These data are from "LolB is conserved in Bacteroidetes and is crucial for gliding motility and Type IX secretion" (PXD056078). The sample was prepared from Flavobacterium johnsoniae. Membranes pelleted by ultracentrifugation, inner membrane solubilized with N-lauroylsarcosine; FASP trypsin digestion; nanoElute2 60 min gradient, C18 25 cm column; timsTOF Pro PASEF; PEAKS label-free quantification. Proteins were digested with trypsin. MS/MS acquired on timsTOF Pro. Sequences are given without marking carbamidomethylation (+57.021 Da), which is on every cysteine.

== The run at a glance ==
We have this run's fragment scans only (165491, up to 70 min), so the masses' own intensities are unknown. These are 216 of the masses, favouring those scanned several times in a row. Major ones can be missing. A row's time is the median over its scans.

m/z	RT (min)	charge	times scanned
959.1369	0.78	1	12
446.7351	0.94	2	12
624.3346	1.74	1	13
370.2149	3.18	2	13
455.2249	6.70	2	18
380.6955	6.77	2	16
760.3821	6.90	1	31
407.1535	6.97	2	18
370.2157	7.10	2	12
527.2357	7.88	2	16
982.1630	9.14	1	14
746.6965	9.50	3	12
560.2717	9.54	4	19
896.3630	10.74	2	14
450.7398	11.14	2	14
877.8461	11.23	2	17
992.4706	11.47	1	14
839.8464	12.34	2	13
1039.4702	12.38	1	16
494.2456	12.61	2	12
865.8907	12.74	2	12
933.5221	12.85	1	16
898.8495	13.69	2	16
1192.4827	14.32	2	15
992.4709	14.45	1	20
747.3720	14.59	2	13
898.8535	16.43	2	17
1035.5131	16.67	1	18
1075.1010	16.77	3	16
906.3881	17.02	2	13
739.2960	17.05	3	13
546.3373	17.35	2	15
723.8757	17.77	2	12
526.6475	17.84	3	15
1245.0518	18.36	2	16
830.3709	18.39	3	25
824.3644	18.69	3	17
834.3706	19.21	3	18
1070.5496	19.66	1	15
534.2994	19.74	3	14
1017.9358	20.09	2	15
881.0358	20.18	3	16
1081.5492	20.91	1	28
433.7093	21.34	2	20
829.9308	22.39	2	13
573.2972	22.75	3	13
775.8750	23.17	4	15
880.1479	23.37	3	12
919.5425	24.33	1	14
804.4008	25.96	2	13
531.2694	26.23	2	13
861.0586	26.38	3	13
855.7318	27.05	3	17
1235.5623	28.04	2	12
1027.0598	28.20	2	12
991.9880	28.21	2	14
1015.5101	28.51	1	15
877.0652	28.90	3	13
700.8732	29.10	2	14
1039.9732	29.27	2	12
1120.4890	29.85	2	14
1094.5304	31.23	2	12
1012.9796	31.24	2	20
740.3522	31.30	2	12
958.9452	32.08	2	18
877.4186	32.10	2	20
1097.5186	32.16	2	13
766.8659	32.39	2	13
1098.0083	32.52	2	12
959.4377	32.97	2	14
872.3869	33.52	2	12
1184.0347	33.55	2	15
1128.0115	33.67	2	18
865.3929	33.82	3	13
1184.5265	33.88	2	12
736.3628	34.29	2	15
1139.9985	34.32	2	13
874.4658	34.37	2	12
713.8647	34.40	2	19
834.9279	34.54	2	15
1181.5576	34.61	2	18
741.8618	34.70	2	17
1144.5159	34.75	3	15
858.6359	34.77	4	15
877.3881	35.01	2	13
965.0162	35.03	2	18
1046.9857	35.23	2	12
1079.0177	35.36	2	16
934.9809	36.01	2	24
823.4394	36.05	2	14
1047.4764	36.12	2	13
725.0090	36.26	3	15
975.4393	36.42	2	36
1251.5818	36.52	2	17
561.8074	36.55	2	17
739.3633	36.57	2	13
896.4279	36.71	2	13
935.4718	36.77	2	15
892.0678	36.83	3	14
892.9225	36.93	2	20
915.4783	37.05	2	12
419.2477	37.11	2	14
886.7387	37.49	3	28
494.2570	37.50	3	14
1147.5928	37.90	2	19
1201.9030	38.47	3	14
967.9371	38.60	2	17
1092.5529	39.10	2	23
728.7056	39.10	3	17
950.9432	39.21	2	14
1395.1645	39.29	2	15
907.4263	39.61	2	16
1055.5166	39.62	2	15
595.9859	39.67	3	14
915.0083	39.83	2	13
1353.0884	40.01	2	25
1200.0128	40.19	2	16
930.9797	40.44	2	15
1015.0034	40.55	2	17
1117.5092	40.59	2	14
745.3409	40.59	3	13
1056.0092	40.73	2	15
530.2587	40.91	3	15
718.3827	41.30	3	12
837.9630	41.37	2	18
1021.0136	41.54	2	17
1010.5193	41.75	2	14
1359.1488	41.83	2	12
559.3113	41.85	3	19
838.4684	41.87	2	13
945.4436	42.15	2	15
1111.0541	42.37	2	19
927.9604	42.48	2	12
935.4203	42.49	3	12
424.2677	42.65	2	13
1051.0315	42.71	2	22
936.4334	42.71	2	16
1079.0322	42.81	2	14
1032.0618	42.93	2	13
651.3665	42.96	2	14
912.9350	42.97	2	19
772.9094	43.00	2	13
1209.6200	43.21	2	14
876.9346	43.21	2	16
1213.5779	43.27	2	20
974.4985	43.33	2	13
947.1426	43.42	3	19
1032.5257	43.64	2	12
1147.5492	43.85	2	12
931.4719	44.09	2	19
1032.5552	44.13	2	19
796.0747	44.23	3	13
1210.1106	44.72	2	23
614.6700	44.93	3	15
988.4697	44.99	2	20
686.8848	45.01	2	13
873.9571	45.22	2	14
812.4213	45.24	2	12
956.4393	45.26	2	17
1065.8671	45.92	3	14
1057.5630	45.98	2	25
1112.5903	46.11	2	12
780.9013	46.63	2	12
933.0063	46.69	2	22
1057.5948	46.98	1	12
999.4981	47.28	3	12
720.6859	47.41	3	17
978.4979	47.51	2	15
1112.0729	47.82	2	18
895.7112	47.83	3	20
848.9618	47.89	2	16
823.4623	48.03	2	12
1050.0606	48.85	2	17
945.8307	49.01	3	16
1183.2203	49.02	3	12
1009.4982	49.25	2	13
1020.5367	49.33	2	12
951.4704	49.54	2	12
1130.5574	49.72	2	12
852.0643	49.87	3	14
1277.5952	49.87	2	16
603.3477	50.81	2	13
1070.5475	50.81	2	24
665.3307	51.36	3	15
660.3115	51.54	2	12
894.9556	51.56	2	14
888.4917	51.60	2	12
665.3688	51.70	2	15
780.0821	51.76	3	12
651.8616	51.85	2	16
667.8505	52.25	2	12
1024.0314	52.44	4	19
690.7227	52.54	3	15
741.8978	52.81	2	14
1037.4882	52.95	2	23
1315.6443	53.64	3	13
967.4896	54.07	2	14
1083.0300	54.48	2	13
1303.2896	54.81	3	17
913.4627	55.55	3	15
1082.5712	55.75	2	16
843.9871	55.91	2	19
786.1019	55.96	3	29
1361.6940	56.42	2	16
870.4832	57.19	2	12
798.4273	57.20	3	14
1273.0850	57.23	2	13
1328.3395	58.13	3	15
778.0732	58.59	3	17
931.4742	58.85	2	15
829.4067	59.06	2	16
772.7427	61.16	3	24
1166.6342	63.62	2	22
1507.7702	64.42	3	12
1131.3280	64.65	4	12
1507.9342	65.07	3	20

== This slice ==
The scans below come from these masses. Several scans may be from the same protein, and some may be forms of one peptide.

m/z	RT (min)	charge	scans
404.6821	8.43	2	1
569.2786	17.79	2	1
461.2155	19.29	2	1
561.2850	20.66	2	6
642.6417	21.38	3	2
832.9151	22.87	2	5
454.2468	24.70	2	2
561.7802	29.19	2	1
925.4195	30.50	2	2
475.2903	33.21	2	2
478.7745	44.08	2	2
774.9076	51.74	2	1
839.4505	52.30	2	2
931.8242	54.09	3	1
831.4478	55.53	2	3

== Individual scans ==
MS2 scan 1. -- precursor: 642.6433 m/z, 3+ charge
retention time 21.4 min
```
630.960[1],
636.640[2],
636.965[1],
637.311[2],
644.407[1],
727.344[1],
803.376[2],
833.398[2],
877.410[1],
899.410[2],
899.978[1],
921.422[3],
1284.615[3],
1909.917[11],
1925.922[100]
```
Ion assignments:
precursor-H2O 3+ 636.640
precursor-NH3 3+ 636.965
y5-H2O 637.311
y11 2+ 727.344
y13-H2O 2+ 833.398
b7 877.410
y14 2+ 899.410
y7 921.422
precursor 1925.922
Leading candidate: KNETQFEKHEFGEFR
How sure: highly likely
From: Protein-L-isoaspartate O-methyltransferase (pcm, A5FEA5)

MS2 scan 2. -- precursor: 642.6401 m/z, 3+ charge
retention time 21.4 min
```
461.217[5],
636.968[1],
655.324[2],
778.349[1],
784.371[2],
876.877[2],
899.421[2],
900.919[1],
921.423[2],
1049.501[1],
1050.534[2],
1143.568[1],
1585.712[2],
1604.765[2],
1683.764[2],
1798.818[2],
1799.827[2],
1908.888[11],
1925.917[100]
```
Ion assignments:
y7 2+ 461.217
precursor-NH3 3+ 636.968
y5 655.324
y6 784.371
y14 2+ 899.421
y7 921.423
y8 1049.501
b13 1604.765
y13 1683.764
precursor 1925.917
Leading candidate: KNETQFEKHEFGEFR
How sure: highly likely
From: Protein-L-isoaspartate O-methyltransferase (pcm, A5FEA5)

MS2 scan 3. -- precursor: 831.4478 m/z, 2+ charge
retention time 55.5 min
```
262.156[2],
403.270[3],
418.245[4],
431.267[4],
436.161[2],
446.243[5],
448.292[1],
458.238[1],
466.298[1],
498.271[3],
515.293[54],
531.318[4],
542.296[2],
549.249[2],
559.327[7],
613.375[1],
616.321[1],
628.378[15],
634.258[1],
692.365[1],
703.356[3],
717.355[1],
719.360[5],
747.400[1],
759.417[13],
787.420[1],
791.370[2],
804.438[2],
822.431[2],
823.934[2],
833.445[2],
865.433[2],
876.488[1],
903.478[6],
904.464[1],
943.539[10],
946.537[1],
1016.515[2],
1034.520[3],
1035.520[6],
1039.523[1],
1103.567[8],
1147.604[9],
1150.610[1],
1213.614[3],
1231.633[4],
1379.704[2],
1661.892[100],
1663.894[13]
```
Ion assignments:
y2 262.156
a4 403.270
y4 418.245
b4 431.267
int(GLFQ) 446.243
y5-NH3 498.271
y5 515.293
b5-NH3 542.296
int(LFQC) 549.249
b5 559.327
y11 2+ 616.321
y6 628.378
b6 719.360
y7 759.417
precursor-H2O 2+ 822.431
b8 903.478
y9 943.539
b9-H2O 1016.515
b9 1034.520
y10 1103.567
b10 1147.604
y11-H2O 1213.614
y11 1231.633
precursor 1661.892
Leading candidate: IGLFQCIAMIPGVSR
How sure: almost certain
From: Undecaprenyl-diphosphatase (uppP, Q9RB37)

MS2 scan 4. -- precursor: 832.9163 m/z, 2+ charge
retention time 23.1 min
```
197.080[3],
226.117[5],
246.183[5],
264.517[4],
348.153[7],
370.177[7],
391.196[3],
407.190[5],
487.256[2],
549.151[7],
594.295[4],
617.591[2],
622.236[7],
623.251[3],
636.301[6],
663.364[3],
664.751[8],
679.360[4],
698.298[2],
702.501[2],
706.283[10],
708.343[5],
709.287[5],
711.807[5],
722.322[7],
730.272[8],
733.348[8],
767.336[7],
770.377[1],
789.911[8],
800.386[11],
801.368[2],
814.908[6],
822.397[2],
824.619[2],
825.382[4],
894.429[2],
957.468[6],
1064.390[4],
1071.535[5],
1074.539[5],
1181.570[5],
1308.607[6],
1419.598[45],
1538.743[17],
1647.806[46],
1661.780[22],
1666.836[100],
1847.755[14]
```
Ion assignments: none made
Leading candidate: unknown

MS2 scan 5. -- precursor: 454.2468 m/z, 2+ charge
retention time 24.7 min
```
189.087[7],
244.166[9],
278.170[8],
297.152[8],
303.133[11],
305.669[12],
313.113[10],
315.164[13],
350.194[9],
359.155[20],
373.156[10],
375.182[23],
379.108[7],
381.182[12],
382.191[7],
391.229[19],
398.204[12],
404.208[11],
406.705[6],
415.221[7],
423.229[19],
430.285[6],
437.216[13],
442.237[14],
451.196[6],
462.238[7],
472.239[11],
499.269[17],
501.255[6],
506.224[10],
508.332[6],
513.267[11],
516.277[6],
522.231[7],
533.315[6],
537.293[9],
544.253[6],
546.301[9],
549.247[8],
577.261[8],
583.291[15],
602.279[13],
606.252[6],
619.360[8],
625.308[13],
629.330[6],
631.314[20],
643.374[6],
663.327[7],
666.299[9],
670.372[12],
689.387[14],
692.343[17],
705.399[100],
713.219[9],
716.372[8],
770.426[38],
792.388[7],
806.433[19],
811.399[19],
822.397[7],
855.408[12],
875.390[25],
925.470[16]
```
Ion assignments:
y2 244.166
y3 391.229
y6 705.399
y7 806.433
Leading candidate: TTSNLFPK
How sure: highly likely
From: Protein-L-isoaspartate O-methyltransferase (pcm, A5FEA5)

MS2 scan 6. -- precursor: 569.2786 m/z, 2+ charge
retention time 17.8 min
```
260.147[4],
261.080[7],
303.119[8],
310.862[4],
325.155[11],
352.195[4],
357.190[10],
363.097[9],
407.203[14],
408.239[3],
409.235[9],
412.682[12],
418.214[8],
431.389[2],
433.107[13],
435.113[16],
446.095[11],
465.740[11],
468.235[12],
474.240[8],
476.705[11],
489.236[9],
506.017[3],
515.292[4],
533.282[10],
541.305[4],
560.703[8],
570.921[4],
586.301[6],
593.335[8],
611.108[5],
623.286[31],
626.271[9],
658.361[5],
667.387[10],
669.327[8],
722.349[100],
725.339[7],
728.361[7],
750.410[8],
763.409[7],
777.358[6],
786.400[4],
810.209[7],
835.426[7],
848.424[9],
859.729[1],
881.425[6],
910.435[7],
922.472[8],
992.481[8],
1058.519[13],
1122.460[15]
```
Ion assignments:
y8 2+ 418.214
b6 515.292
y6 623.286
y7 722.349
y8 835.426
y9 922.472
Leading candidate: SGASIVGGM(+15.99)SQK
How sure: highly likely
From: Undecaprenyl-diphosphatase (uppP, Q9RB37)

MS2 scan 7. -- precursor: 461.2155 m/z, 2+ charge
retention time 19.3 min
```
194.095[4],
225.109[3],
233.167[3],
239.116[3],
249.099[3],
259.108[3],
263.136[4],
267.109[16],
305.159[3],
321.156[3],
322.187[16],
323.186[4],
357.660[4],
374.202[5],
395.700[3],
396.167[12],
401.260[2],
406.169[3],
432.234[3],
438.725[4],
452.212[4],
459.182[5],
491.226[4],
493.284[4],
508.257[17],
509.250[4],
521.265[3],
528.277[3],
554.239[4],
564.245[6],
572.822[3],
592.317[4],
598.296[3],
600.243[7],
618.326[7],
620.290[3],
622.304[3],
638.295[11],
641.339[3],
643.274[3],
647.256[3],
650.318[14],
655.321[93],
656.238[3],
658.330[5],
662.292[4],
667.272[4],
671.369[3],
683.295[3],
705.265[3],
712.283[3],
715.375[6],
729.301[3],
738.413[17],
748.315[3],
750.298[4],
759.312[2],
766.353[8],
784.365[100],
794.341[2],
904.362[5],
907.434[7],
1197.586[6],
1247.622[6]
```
Ion assignments:
a2 239.116
b2-H2O 249.099
b2 267.109
y2-NH3 305.159
y2 322.187
b3-H2O 396.167
precursor-H2O 2+ 452.212
y4-NH3 491.226
y4 508.257
b5 600.243
y5-NH3 638.295
y5 655.321
b6-H2O 729.301
y6-H2O 766.353
y6 784.365
Leading candidate: HEFGEFR
How sure: almost certain
From: Protein-L-isoaspartate O-methyltransferase (pcm, A5FEA5)

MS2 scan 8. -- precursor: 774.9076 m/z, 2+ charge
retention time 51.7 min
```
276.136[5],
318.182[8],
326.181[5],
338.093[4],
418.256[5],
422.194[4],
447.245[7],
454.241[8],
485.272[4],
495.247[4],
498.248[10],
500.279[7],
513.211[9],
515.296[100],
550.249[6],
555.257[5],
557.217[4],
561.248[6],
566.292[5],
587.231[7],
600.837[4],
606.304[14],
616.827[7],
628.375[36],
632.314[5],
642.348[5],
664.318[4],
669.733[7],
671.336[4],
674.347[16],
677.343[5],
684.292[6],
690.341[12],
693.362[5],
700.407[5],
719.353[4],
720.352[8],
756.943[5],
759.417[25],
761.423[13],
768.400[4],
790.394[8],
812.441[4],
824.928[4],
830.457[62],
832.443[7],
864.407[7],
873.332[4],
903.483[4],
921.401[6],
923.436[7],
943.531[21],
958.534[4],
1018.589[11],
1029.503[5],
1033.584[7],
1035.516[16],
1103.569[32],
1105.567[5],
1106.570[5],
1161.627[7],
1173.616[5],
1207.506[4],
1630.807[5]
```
Compared with scan 3, this peptide measures about 113.08 Da lighter. The peaks in common include that scan's y5, y6, y7, y9 and y10. Shifted by that mass: that scan's b4 to 318.182 (b3 here), b8 to 790.394 (b7 here).
Ion assignments:
int(FQ) 276.136
b3 318.182
y5 515.296
y6 628.375
b6 719.353
y7 759.417
b7 790.394
y8-H2O 812.441
y8 830.457
y9 943.531
y10 1103.569
Leading candidate: GLFQCIAMIPGVSR
How sure: almost certain
From: Undecaprenyl-diphosphatase (uppP, Q9RB37)

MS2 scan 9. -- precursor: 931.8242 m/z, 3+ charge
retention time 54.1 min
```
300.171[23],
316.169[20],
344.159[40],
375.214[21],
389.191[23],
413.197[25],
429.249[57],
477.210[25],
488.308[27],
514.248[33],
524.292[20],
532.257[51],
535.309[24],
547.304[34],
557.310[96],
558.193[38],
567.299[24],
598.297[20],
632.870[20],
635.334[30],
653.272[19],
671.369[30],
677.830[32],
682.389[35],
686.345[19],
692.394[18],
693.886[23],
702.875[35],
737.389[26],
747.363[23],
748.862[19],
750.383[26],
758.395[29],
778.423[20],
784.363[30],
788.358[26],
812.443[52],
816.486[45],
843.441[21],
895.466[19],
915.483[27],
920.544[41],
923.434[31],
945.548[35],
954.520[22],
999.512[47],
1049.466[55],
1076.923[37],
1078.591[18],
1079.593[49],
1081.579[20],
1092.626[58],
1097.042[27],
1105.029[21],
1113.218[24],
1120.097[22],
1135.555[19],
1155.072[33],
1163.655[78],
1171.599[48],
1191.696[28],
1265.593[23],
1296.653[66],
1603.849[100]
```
Ion assignments:
b3 316.169
b4 429.249
y4 488.308
b6 557.310
y7 816.486
b9 843.441
y19-H2O 2+ 1081.579
b12 1171.599
Leading candidate: AFPIGAGQTISQPYTVAFQSQLLEVK
How sure: highly likely
From: Protein-L-isoaspartate O-methyltransferase (pcm, A5FEA5)

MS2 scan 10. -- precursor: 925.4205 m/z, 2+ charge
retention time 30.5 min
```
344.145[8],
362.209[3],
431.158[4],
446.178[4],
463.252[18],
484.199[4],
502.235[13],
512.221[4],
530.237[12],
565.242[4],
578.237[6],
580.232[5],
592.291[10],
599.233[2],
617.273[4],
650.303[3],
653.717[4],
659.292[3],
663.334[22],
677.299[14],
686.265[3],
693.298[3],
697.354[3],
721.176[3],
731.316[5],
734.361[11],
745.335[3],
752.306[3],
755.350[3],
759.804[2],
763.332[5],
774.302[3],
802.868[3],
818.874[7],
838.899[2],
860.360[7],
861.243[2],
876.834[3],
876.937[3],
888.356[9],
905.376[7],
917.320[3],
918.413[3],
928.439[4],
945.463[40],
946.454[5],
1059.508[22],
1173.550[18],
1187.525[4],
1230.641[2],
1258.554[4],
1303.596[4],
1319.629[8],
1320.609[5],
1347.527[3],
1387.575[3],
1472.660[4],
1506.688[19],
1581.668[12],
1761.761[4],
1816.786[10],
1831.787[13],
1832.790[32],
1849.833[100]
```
Ion assignments:
b3 344.145
y3 362.209
int(DEW) 431.158
y4 463.252
b4-H2O 512.221
y5 592.291
b5-H2O 659.292
y6 663.334
b5 677.299
y7 734.361
y13-NH3 2+ 745.335
b6-NH3 774.302
b7-NH3 888.356
b7 905.376
y9-NH3 928.439
y9 945.463
y10 1059.508
y11 1173.550
b10 1187.525
b11 1258.554
y12-NH3 1303.596
y12 1320.609
b12 1387.575
y13 1506.688
precursor 1849.833
Leading candidate: VDEWFNNPNAAETSQK
How sure: almost certain
From: Undecaprenyl-diphosphatase (uppP, Q9RB37)

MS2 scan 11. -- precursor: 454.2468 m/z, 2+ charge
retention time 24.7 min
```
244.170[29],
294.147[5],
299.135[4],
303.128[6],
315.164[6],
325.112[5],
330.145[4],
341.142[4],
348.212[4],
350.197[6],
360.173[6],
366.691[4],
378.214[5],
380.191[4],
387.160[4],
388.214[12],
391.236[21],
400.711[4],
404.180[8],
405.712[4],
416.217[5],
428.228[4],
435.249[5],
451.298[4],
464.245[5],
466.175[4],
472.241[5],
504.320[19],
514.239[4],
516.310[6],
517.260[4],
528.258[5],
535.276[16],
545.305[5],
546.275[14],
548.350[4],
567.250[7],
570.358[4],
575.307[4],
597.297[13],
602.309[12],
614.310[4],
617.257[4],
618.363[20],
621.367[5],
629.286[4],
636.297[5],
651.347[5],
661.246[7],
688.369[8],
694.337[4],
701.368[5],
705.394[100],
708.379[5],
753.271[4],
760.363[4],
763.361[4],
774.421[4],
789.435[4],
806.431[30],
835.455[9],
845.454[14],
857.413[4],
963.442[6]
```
Same precursor as scan 5 and at about the same time. The peaks in common include scan 5's y2, y3, y6 and y7.
Ion assignments:
y2 244.170
y3 391.236
b4 404.180
int(TSNL) 416.217
y4 504.320
b5 517.260
y5 618.363
y6-NH3 688.369
y6 705.394
y7 806.431
Leading candidate: TTSNLFPK
How sure: almost certain
From: Protein-L-isoaspartate O-methyltransferase (pcm, A5FEA5)

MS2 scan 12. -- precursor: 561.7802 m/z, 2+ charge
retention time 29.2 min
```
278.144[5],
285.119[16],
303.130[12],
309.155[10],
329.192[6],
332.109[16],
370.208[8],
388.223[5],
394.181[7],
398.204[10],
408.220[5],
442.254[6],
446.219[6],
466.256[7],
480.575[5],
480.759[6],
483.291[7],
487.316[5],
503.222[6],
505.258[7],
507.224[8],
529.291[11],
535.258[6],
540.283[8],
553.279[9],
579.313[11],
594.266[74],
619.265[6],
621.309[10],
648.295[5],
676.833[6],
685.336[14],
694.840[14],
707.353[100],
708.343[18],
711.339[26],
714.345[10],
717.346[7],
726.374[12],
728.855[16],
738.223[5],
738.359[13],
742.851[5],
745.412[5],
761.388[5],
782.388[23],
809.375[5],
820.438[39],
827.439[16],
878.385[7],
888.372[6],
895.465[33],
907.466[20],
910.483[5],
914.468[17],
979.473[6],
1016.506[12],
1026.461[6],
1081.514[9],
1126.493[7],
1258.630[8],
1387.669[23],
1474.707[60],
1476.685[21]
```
Ion assignments:
b4-H2O 285.119
b4 303.130
b5-H2O 398.204
y7 707.353
y8 820.438
y9 907.466
Leading candidate: SGASIVGGMSQ(+0.98)K
How sure: less likely
From: Undecaprenyl-diphosphatase (uppP, Q9RB37), if the peptide is right

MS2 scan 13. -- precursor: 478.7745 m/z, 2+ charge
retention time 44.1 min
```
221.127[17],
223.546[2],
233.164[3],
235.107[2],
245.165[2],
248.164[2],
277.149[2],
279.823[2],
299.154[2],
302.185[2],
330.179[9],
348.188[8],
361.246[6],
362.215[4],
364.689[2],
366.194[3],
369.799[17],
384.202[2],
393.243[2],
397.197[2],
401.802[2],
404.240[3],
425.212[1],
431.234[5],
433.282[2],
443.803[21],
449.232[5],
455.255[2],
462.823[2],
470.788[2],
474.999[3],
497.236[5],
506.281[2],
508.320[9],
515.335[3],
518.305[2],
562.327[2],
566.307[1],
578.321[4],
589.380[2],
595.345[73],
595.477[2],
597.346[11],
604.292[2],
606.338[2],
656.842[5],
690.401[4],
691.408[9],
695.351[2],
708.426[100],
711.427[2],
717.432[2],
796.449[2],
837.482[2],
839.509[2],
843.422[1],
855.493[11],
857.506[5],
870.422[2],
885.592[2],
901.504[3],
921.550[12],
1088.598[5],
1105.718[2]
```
Ion assignments:
a2 221.127
int(SF) 235.107
y2 248.164
y3 361.246
b4-H2O 431.234
b4 449.232
y4 508.320
y5-NH3 578.321
y5 595.345
y6-NH3 691.408
y6 708.426
y7-H2O 837.482
y7 855.493
Leading candidate: TFISFLTK
How sure: almost certain
From: Undecaprenyl-diphosphatase (uppP, Q9RB37)

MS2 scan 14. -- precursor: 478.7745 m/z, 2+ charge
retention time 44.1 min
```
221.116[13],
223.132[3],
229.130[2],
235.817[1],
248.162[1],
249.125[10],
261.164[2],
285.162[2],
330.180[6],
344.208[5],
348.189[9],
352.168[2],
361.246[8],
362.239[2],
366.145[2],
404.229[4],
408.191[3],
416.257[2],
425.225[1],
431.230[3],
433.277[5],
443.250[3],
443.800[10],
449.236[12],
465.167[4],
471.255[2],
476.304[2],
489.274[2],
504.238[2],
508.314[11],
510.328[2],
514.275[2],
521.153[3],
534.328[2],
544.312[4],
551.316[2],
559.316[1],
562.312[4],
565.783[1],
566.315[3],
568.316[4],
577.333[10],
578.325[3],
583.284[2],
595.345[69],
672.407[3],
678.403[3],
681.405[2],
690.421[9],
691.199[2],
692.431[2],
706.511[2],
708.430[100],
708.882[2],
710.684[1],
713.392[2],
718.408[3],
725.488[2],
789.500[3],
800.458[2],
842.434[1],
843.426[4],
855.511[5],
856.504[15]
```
Same precursor as scan 13 and at about the same time. Shared peaks include scan 13's b4, y2, y3, y4, y5, y6 and y7.
Ion assignments:
y2 248.162
b2 249.125
y3 361.246
b4-H2O 431.230
b4 449.236
y4 508.314
y5-H2O 577.333
y5-NH3 578.325
y5 595.345
y6-H2O 690.421
y6 708.430
y7 855.511
Leading candidate: TFISFLTK
How sure: almost certain
From: Undecaprenyl-diphosphatase (uppP, Q9RB37)

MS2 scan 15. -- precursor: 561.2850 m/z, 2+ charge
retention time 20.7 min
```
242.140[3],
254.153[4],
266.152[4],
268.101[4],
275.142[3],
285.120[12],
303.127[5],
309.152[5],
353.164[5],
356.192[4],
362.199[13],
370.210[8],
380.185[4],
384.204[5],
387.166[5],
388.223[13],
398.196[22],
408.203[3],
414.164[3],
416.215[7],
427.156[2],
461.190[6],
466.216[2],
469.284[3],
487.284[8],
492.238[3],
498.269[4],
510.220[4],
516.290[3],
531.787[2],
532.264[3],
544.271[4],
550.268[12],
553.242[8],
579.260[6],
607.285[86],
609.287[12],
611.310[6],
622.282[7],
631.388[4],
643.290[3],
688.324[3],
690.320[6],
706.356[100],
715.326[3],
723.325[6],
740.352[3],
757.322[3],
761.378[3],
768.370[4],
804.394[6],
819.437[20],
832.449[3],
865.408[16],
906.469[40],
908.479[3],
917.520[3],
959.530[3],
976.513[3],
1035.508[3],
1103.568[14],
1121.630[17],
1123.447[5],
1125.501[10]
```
Against scan 6, this peptide measures about 15.99 Da lighter. Shifted by that mass: scan 6's y6 to 607.285, y7 to 706.356, y8 to 819.437, y9 to 906.469.
Ion assignments:
b4-H2O 285.120
b4 303.127
y3 362.199
b5-H2O 398.196
b5 416.215
y5-H2O 532.264
y5 550.268
y6 607.285
b8-H2O 611.310
y7 706.356
y8 819.437
y9 906.469
Leading candidate: SGASIVGGMSQK
How sure: almost certain
From: Undecaprenyl-diphosphatase (uppP, Q9RB37)

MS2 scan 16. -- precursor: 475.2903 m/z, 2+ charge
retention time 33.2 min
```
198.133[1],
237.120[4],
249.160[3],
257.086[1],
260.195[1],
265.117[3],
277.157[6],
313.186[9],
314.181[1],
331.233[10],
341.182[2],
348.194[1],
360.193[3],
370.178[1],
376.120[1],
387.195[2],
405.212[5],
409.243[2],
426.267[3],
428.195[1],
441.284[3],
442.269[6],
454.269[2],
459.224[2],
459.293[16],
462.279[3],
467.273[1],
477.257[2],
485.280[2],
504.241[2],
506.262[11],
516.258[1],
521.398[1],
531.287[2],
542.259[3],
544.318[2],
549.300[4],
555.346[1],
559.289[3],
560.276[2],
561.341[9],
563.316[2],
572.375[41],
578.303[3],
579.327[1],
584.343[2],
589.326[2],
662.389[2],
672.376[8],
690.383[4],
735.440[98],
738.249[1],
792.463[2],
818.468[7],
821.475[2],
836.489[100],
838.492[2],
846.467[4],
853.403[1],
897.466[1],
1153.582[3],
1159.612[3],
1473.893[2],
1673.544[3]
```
Ion assignments:
int(YL-CO) 249.160
y2 260.195
int(TY) 265.117
int(YL) 277.157
int(LQA) 313.186
y3 331.233
b3-H2O 360.193
int(YLQ) 405.212
y4-H2O 441.284
y4-NH3 442.269
y4 459.293
int(TYLQ) 506.262
y5-NH3 555.346
y5 572.375
a6 662.389
b6-H2O 672.376
b6 690.383
y6 735.440
y7-H2O 818.468
y7 836.489
Leading candidate: ITYLQALK
How sure: almost certain
From: Undecaprenyl-diphosphatase (uppP, Q9RB37)

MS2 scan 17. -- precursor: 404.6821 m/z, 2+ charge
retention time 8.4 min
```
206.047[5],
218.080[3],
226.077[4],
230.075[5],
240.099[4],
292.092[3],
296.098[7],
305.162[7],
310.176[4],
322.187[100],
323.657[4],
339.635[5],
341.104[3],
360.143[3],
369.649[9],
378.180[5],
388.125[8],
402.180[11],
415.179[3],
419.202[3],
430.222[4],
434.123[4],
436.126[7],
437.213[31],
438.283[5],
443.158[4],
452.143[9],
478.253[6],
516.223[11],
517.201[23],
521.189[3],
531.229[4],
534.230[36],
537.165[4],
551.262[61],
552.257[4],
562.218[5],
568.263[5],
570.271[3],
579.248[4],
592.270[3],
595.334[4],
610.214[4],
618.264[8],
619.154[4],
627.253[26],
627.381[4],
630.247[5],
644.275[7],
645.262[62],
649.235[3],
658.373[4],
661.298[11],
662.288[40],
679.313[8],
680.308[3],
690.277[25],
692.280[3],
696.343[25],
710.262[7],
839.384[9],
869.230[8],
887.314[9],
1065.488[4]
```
Ion assignments: none made
Leading candidate: unidentified

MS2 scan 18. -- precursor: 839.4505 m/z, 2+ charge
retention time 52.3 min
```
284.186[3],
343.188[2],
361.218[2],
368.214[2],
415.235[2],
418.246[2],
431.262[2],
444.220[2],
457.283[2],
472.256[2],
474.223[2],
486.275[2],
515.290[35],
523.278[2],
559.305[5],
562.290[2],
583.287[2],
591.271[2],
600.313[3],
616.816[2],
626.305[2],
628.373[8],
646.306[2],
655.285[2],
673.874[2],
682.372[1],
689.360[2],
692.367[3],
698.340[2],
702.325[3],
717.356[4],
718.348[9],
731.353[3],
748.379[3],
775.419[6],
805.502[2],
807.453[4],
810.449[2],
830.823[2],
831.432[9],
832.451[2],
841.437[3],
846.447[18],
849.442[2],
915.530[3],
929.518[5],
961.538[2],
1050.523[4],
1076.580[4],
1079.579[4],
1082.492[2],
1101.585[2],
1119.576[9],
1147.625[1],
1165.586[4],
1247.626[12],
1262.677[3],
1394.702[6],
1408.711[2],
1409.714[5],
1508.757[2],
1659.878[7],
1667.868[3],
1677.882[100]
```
Against scan 3, the neutral mass is about 16.01 Da heavier. The peaks in common include scan 3's b4, y4, y5 and y6. Moved by the same mass: scan 3's b9 to 1050.523, y7 to 775.419, y10 to 1119.576, y11 to 1247.626.
Ion assignments:
y3 361.218
y4 418.246
b4 431.262
y5 515.290
y6 628.373
b6-NH3 702.325
y7 775.419
precursor-CH4SO 2+ 807.453
b7 832.451
y8 846.447
b9 1050.523
y10 1119.576
y11 1247.626
y12 1394.702
precursor 1677.882
Leading candidate: IGLFQCIAM(+15.99)IPGVSR
How sure: almost certain
From: Undecaprenyl-diphosphatase (uppP, Q9RB37)
Likely co-fragmented peptide: GPIFANFVLADEINR [z=2] - b4 415.235, b5 486.275, b6 600.313, y6 717.356, y9 1076.580

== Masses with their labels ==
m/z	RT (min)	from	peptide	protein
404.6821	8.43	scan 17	not assigned	-
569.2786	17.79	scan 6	SGASIVGGM(+15.99)SQK	uppP
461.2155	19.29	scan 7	HEFGEFR	pcm
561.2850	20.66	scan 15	SGASIVGGMSQK	uppP
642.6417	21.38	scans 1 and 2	KNETQFEKHEFGEFR	pcm
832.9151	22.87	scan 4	not assigned	-
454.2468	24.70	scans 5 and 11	TTSNLFPK	pcm
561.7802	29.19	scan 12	SGASIVGGMSQ(+0.98)K (only a guess)	uppP, if the peptide is right
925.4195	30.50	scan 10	VDEWFNNPNAAETSQK	uppP
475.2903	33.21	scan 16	ITYLQALK	uppP
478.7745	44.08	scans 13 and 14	TFISFLTK	uppP
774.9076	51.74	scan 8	GLFQCIAMIPGVSR	uppP
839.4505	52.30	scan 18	IGLFQCIAM(+15.99)IPGVSR	uppP
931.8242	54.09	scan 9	AFPIGAGQTISQPYTVAFQSQLLEVK	pcm
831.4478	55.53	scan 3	IGLFQCIAMIPGVSR	uppP

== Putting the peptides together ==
- Scans 1, 2, 5, 7, 9 and 11: 4 peptides of Protein-L-isoaspartate O-methyltransferase (pcm, A5FEA5). These scans cover residues 54-79, 117-124 and 190-204 of its 213 residues.
- Scans 3, 6, 8, 10, 13, 14, 15, 16 and 18: 6 peptides of Undecaprenyl-diphosphatase (uppP, Q9RB37). These scans cover residues 117-167 and 228-235 of its 265 residues. Scan 12 may belong here too.